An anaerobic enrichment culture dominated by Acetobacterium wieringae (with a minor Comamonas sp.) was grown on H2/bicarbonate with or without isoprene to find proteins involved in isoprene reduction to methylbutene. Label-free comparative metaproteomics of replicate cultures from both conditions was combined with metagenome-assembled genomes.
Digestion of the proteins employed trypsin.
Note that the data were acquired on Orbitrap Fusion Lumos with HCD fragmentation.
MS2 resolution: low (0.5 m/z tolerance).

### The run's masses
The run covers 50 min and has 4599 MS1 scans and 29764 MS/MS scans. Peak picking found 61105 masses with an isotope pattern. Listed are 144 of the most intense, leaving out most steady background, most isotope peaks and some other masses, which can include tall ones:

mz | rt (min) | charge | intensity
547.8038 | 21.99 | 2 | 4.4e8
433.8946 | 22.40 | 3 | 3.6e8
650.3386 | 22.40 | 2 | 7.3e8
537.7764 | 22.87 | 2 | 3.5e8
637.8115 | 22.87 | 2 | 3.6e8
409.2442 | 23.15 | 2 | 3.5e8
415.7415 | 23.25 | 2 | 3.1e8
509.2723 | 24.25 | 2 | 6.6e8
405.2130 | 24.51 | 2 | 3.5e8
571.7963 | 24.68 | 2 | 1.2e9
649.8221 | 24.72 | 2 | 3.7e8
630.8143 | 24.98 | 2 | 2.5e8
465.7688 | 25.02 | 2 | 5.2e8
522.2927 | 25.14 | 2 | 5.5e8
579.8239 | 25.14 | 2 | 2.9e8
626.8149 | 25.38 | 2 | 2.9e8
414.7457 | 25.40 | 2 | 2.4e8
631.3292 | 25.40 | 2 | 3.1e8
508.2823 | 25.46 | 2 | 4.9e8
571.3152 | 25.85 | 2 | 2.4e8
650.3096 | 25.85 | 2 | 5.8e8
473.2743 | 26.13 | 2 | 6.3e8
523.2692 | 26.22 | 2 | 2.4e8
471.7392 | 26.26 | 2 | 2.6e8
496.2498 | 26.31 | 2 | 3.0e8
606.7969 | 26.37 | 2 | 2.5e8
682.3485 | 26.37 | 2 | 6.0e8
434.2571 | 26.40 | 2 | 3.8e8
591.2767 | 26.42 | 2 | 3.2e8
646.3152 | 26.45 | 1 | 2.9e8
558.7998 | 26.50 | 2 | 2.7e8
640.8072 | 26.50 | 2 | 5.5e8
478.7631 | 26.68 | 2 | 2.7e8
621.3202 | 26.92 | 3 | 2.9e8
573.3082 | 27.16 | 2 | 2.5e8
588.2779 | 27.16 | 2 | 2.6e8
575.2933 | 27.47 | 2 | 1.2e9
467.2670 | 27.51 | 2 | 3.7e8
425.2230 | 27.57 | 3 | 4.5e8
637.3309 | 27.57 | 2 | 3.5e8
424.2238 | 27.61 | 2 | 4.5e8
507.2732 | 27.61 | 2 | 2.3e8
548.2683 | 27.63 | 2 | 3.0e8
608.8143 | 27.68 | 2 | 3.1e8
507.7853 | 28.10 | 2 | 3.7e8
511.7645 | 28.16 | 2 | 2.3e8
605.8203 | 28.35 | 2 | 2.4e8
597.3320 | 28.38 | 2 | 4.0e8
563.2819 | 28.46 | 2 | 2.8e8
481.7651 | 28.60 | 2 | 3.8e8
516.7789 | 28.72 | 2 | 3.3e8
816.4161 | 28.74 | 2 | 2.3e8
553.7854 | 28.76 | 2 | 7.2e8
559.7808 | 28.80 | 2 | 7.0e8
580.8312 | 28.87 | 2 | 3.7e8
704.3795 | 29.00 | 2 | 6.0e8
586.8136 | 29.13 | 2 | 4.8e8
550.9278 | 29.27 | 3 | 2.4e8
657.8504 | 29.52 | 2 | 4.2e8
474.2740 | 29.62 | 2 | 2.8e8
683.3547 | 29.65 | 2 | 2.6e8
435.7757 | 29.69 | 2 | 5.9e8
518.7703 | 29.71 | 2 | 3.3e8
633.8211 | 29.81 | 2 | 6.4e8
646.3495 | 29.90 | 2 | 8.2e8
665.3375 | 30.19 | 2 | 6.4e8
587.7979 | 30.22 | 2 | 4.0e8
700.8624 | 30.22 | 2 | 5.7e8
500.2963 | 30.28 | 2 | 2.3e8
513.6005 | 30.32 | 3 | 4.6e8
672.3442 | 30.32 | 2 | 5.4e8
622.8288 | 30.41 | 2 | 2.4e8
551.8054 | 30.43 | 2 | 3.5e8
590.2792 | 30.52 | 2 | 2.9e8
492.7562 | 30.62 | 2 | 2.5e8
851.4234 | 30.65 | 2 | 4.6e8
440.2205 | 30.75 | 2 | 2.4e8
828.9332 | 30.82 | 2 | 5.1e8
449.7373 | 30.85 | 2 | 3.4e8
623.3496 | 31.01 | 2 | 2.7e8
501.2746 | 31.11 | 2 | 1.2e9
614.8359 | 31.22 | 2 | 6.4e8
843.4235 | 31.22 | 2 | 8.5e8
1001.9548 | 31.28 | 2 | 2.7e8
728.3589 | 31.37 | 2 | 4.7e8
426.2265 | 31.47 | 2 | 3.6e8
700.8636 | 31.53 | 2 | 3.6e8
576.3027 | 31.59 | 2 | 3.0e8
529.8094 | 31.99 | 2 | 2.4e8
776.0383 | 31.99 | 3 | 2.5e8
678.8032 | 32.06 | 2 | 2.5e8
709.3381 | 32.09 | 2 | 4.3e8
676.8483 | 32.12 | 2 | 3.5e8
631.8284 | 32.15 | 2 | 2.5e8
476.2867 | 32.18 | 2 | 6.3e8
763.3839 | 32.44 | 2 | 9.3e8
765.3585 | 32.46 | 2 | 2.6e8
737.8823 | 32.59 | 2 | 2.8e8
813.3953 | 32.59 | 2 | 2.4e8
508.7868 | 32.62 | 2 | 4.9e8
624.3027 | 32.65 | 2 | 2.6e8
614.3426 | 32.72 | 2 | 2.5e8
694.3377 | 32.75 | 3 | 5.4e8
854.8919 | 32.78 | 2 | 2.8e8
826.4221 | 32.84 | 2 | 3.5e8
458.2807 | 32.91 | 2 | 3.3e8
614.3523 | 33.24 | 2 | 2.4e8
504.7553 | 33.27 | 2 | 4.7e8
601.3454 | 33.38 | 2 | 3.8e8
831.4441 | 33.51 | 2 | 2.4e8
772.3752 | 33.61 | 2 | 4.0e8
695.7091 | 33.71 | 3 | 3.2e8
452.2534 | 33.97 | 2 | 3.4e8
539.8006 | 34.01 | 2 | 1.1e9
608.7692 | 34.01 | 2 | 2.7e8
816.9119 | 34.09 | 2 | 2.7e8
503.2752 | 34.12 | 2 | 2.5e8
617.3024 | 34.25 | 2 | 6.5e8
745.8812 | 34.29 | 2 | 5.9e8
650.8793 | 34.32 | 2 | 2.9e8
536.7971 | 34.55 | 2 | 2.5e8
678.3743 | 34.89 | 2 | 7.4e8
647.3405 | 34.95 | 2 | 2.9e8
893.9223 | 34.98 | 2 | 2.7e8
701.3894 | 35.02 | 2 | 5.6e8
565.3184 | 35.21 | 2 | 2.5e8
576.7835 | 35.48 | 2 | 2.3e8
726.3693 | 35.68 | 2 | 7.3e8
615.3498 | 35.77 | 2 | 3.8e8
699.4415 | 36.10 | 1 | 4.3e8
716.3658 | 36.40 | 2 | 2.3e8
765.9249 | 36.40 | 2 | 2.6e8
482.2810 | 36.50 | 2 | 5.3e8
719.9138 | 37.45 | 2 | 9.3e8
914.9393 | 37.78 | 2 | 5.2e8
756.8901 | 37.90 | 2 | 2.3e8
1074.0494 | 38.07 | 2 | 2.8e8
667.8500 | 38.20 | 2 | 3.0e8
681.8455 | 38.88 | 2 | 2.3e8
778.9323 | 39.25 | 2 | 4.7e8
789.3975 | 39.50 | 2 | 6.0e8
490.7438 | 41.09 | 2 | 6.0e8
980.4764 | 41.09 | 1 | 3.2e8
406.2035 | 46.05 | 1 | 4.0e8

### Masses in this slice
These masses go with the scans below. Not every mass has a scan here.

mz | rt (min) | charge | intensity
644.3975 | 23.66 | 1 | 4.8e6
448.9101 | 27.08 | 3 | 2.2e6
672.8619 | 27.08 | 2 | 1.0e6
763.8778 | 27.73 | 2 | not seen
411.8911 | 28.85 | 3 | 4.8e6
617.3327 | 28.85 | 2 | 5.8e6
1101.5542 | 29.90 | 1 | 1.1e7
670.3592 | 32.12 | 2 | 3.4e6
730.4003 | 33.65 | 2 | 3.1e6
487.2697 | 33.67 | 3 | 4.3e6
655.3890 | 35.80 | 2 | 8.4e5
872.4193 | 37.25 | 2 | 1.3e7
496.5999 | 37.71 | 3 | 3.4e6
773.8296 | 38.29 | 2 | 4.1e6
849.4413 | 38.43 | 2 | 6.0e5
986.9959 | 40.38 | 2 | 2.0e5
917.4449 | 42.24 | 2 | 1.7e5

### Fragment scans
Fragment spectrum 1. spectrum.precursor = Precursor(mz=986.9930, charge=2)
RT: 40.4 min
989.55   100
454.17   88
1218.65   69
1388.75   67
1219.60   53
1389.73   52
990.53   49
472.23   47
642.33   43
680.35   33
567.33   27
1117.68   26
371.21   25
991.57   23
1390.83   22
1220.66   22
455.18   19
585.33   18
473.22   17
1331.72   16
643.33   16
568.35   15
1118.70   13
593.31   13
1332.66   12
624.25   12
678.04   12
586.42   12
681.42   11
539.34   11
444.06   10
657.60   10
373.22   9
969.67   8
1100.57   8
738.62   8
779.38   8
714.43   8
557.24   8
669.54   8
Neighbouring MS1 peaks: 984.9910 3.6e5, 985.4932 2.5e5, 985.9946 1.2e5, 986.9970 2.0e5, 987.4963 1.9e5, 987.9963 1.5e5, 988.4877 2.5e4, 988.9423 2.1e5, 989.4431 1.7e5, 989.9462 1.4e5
Candidates:
1) (pyro)-QMQTLGITQPLVSGEMTR | 0.99
Marked peaks:
  371.21 b_3
  454.17 b_4-H2O
  472.23 b_4
  473.22 b_4 M+1
  557.24 a_5
  567.33 b_5-H2O
  585.33 b_5
  593.31 y_5
  624.25 b_6-H2O
  642.33 b_6
  643.33 b_6 M+1
  657.60 y_12-H2O²⁺
  680.35 y_6
  681.42 y_6 M+1
  779.38 y_7
  989.55 y_9
  990.53 y_9 M+1
  1100.57 y_10-NH3
  1117.68 y_10
  1118.70 y_10 M+1
  1218.65 y_11
  1219.60 y_11 M+1
  1331.72 y_12
  1332.66 y_12 M+1
  1388.75 y_13
  1389.73 y_13 M+1

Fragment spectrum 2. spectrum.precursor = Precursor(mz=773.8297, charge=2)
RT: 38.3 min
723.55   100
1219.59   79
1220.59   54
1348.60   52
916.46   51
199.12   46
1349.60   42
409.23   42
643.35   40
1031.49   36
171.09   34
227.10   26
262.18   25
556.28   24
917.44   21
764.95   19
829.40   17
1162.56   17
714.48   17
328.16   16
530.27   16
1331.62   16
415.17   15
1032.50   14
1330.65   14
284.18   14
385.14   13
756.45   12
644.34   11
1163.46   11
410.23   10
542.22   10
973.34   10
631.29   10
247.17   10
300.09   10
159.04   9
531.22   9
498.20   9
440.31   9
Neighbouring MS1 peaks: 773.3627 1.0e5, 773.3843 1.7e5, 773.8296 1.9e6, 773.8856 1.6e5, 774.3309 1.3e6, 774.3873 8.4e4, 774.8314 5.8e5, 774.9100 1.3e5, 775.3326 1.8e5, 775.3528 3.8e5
Candidates:
1) TPEGMDSWSFFDK | 0.99
Marked peaks:
  159.04 immonium W
  171.09 a_2
  199.12 b_2
  262.18 y_2
  300.09 a_3
  328.16 b_3
  385.14 b_4
  409.23 y_3
  410.23 y_3 M+1
  415.17 y_6²⁺
  498.20 b_5-H2O
  556.28 y_4
  631.29 b_6
  643.35 y_5
  644.34 y_5 M+1
  714.48 y_12-H2O²⁺
  723.55 y_12²⁺
  764.95 precursor-H2O²⁺
  829.40 y_6
  916.46 y_7
  917.44 y_7 M+1
  973.34 b_9-H2O
  1031.49 y_8
  1032.50 y_8 M+1
  1162.56 y_9
  1163.46 y_9 M+1
  1219.59 y_10
  1220.59 y_10 M+1
  1330.65 y_11-H2O
  1331.62 y_11-NH3
  1348.60 y_11
  1349.60 y_11 M+1

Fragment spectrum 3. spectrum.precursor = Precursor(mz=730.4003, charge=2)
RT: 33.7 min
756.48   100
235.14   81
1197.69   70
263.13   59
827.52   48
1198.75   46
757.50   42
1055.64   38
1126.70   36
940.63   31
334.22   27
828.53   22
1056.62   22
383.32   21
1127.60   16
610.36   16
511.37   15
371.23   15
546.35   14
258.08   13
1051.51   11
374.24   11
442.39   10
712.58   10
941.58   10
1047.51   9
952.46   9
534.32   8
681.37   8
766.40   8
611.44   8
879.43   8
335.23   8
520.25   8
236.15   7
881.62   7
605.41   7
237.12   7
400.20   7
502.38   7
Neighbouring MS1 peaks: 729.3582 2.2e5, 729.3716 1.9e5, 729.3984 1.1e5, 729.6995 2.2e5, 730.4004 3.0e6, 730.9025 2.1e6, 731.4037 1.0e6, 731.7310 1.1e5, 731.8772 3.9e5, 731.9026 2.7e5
Candidates:
1) YVAADLAPLYHVK | 0.99
Marked peaks:
  235.14 a_2
  263.13 b_2
  334.22 b_3
  383.32 y_3
  502.38 b_5-H2O
  520.25 b_5
  546.35 y_4
  605.41 a_6
  756.48 y_6
  757.50 y_6 M+1
  827.52 y_7
  828.53 y_7 M+1
  940.63 y_8
  941.58 y_8 M+1
  1055.64 y_9
  1056.62 y_9 M+1
  1126.70 y_10
  1127.60 y_10 M+1
  1197.69 y_11
  1198.75 y_11 M+1

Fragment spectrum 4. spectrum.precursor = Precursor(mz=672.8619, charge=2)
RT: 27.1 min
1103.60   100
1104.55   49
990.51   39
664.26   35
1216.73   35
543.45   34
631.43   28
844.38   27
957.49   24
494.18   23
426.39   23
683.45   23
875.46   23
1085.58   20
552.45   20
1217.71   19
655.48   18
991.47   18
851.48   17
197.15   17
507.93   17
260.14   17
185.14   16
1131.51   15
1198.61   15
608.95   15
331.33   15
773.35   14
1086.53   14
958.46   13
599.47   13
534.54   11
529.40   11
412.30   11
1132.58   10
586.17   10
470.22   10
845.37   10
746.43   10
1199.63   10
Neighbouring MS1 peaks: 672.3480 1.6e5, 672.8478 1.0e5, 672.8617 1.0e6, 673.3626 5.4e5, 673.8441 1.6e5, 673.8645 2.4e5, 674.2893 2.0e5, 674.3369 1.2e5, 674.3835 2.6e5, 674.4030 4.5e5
Candidates:
1) KILDEDHYALK | 0.99
Marked peaks:
  260.14 y_2
  331.33 y_3
  426.39 b_7²⁺
  470.22 b_4
  507.93 b_8²⁺
  543.45 b_9²⁺ or y_9-H2O²⁺
  552.45 y_9²⁺
  599.47 b_5
  608.95 y_10²⁺
  631.43 y_5
  664.26 precursor-H2O²⁺
  746.43 y_6
  851.48 b_7
  875.46 y_7
  990.51 y_8
  991.47 y_8 M+1
  1085.58 b_9
  1103.60 y_9
  1104.55 y_9 M+1
  1198.61 b_10
  1216.73 y_10
  1217.71 y_10 M+1

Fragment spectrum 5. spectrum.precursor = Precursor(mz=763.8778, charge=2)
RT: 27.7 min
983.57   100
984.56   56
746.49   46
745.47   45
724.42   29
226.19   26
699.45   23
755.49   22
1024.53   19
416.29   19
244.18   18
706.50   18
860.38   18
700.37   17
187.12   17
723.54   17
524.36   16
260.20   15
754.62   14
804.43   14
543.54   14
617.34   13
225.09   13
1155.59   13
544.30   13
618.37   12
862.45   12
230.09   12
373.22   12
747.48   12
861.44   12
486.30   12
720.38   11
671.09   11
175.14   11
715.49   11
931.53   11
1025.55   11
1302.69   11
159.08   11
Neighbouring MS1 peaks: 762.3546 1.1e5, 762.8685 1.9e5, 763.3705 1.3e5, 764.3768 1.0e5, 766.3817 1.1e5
Candidates:
1) DANDKPYAQTYLK | 0.99
Marked peaks:
  159.08 a_2
  187.12 b_2
  260.20 y_2
  416.29 b_4
  524.36 y_4
  544.30 b_5
  671.09 y_11²⁺
  706.50 y_12²⁺ or y_6-NH3
  723.54 y_6
  804.43 b_7
  983.57 y_8
  984.56 y_8 M+1

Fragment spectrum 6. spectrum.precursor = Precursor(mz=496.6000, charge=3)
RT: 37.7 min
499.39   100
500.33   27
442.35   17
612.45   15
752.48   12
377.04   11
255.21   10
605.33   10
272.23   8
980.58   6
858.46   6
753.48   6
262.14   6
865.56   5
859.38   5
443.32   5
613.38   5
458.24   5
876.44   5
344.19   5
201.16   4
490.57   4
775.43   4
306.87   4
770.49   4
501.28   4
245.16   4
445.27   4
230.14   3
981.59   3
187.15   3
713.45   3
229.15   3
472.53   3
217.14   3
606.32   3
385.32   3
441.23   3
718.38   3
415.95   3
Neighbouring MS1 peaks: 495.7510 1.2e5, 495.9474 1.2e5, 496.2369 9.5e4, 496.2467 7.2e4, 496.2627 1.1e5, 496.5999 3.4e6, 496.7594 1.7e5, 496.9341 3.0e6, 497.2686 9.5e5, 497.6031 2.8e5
Candidates:
1) FNDLDLGTIGGLPR | 0.99
Marked peaks:
  245.16 b_2-NH3
  255.21 y_2-NH3
  262.14 b_2
  272.23 y_2
  306.87 y_6²⁺
  377.04 y_8-H2O²⁺ or b_3
  385.32 y_3
  442.35 y_4
  443.32 y_4 M+1
  499.39 y_5
  500.33 y_5 M+1
  605.33 b_5
  606.32 b_5 M+1
  612.45 y_6
  613.38 y_6 M+1
  713.45 y_7
  718.38 b_6
  752.48 y_8-H2O
  770.49 y_8
  775.43 b_7
  858.46 b_8-H2O
  865.56 y_9-H2O
  876.44 b_8
  980.58 y_10-H2O

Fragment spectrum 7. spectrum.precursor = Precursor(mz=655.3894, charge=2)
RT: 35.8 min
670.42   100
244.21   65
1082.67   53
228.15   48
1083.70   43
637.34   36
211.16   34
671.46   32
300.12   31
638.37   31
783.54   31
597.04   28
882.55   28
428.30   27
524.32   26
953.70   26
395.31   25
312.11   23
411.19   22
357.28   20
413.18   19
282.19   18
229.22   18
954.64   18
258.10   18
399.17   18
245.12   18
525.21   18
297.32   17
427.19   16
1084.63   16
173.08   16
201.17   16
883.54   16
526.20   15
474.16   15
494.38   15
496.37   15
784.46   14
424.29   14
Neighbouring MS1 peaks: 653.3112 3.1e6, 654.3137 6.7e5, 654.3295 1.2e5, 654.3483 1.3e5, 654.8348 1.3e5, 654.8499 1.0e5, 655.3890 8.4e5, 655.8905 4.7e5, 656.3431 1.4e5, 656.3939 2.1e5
Candidates:
1) VQEAVIPIALEK | 0.90
Marked peaks:
  211.16 b_2-NH3
  228.15 b_2
  258.10 y_2-H2O
  357.28 b_3
  411.19 b_4-NH3
  428.30 b_4
  597.04 y_11-H2O²⁺
  670.42 y_6
  671.46 y_6 M+1
  783.54 y_7
  784.46 y_7 M+1
  882.55 y_8
  883.54 y_8 M+1
  953.70 y_9
  954.64 y_9 M+1
  1082.67 y_10
  1083.70 y_10 M+1

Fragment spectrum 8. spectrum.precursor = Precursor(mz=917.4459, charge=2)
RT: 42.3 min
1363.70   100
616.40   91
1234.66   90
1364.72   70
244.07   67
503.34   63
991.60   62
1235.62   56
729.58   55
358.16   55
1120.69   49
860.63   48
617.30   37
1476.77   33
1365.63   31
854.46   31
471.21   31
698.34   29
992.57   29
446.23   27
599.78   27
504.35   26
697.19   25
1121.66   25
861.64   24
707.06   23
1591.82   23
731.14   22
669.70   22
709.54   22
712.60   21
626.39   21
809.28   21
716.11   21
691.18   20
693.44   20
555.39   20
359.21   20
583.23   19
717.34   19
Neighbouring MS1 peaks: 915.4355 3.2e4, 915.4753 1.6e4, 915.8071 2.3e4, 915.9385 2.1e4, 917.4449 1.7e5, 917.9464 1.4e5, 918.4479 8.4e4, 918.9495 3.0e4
Candidates:
1) DQNLENEMMILGGLTR | 0.99
Marked peaks:
  244.07 b_2
  358.16 b_3
  446.23 y_4
  471.21 b_4
  503.34 y_5
  504.35 y_5 M+1
  583.23 b_5-NH3
  616.40 y_6
  617.30 y_6 M+1
  697.19 b_6-NH3
  729.58 y_7
  860.63 y_8
  861.64 y_8 M+1
  991.60 y_9
  992.57 y_9 M+1
  1120.69 y_10
  1121.66 y_10 M+1
  1234.66 y_11
  1235.62 y_11 M+1
  1363.70 y_12
  1364.72 y_12 M+1
  1476.77 y_13

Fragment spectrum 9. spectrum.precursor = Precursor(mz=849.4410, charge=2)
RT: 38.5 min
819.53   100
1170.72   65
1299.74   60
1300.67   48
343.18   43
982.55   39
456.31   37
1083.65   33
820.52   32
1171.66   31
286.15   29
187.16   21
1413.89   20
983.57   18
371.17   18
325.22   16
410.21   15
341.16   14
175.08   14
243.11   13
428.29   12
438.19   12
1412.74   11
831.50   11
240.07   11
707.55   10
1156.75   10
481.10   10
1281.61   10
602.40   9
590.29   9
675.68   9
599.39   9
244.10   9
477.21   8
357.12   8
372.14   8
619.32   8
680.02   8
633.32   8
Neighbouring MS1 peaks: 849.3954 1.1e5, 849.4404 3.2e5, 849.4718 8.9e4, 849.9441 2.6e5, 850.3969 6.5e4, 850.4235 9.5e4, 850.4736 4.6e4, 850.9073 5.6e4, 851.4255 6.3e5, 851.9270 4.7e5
Candidates:
1) EGVIESTYPSIFTVR | 0.99
Marked peaks:
  175.08 y_1
  187.16 b_2
  286.15 b_3
  410.21 y_7²⁺
  819.53 y_7
  820.52 y_7 M+1
  982.55 y_8
  983.57 y_8 M+1
  1083.65 y_9
  1170.72 y_10
  1171.66 y_10 M+1
  1281.61 y_11-H2O
  1299.74 y_11
  1300.67 y_11 M+1
  1412.74 y_12

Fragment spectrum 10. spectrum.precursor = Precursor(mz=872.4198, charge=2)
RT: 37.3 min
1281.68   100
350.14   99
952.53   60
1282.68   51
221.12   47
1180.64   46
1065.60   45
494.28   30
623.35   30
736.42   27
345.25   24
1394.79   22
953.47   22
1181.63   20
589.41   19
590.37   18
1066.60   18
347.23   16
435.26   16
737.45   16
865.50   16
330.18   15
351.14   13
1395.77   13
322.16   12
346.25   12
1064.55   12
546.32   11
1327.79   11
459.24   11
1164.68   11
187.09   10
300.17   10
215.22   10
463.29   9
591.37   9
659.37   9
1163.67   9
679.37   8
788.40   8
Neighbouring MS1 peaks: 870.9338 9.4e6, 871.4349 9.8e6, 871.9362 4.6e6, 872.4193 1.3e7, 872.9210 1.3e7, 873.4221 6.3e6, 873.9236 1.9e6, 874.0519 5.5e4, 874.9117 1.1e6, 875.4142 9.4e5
Candidates:
1) YGEITDLSEIEFAEK | 0.99
Marked peaks:
  221.12 b_2
  322.16 a_3
  330.18 y_3-NH3
  347.23 y_3
  350.14 b_3
  351.14 b_3 M+1
  435.26 a_4
  463.29 b_4
  494.28 y_4
  546.32 b_5-H2O
  623.35 y_5
  679.37 b_6
  736.42 y_6
  737.45 y_6 M+1
  865.50 y_7
  952.53 y_8
  953.47 y_8 M+1
  1065.60 y_9
  1066.60 y_9 M+1
  1163.67 y_10-NH3
  1180.64 y_10
  1181.63 y_10 M+1
  1281.68 y_11
  1282.68 y_11 M+1
  1394.79 y_12
  1395.77 y_12 M+1

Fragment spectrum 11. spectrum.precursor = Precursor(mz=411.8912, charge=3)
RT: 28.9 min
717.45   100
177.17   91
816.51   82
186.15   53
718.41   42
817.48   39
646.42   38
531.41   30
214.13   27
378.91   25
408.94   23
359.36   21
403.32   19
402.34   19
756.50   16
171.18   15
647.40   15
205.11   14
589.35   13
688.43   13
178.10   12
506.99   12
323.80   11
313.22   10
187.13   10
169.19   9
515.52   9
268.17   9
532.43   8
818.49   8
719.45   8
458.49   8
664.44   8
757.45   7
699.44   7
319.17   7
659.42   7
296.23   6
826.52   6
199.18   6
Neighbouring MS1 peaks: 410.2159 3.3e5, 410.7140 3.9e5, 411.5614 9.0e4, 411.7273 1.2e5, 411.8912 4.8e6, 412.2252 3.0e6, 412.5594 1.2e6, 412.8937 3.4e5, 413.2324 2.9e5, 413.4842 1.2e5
Candidates:
1) GFNVVADEVRK | 0.99
Marked peaks:
  177.17 a_2
  205.11 b_2
  319.17 b_3
  323.80 y_5²⁺
  359.36 y_6²⁺
  402.34 y_3
  408.94 y_7²⁺
  458.49 y_8²⁺
  515.52 y_9²⁺
  531.41 y_4
  532.43 y_4 M+1
  646.42 y_5
  647.40 y_5 M+1
  699.44 y_6-H2O
  717.45 y_6
  718.41 y_6 M+1
  816.51 y_7
  817.48 y_7 M+1

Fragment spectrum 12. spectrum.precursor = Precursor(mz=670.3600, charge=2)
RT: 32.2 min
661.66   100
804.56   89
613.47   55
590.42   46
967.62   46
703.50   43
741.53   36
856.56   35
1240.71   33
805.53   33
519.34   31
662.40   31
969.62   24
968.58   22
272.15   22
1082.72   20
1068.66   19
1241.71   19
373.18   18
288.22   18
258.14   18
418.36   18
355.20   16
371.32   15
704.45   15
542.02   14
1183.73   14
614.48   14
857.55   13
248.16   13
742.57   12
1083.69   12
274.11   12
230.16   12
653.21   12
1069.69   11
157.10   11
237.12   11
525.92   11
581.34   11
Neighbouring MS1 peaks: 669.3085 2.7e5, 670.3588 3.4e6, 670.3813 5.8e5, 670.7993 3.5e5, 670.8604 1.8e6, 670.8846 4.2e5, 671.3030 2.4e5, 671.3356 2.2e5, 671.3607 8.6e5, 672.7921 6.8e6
Candidates:
1) VGDTYTLATGLTK | 0.99
Marked peaks:
  157.10 b_2
  230.16 y_2-H2O
  248.16 y_2
  272.15 b_3
  355.20 b_4-H2O
  373.18 b_4
  418.36 y_4
  519.34 y_5
  525.92 y_10-H2O²⁺
  590.42 y_6
  661.66 precursor-H2O²⁺
  703.50 y_7
  704.45 y_7 M+1
  804.56 y_8
  805.53 y_8 M+1
  967.62 y_9
  968.58 y_9 M+1
  1068.66 y_10
  1069.69 y_10 M+1
  1183.73 y_11
  1240.71 y_12
  1241.71 y_12 M+1

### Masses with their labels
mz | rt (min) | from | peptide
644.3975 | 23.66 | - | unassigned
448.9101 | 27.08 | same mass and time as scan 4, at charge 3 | KILDEDHYALK
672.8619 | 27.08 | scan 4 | KILDEDHYALK
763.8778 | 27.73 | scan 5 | DANDKPYAQTYLK
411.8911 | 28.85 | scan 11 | GFNVVADEVRK
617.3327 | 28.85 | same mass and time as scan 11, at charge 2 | GFNVVADEVRK
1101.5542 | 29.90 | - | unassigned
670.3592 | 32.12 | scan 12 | VGDTYTLATGLTK
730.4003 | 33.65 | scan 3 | YVAADLAPLYHVK
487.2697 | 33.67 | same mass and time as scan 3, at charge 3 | YVAADLAPLYHVK
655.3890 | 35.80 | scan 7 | VQEAVIPIALEK
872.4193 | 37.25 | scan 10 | YGEITDLSEIEFAEK
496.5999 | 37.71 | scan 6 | FNDLDLGTIGGLPR
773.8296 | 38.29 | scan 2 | TPEGMDSWSFFDK
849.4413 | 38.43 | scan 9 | EGVIESTYPSIFTVR
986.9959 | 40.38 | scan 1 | (pyro)-QMQTLGITQPLVSGEMTR
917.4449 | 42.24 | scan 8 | DQNLENEMMILGGLTR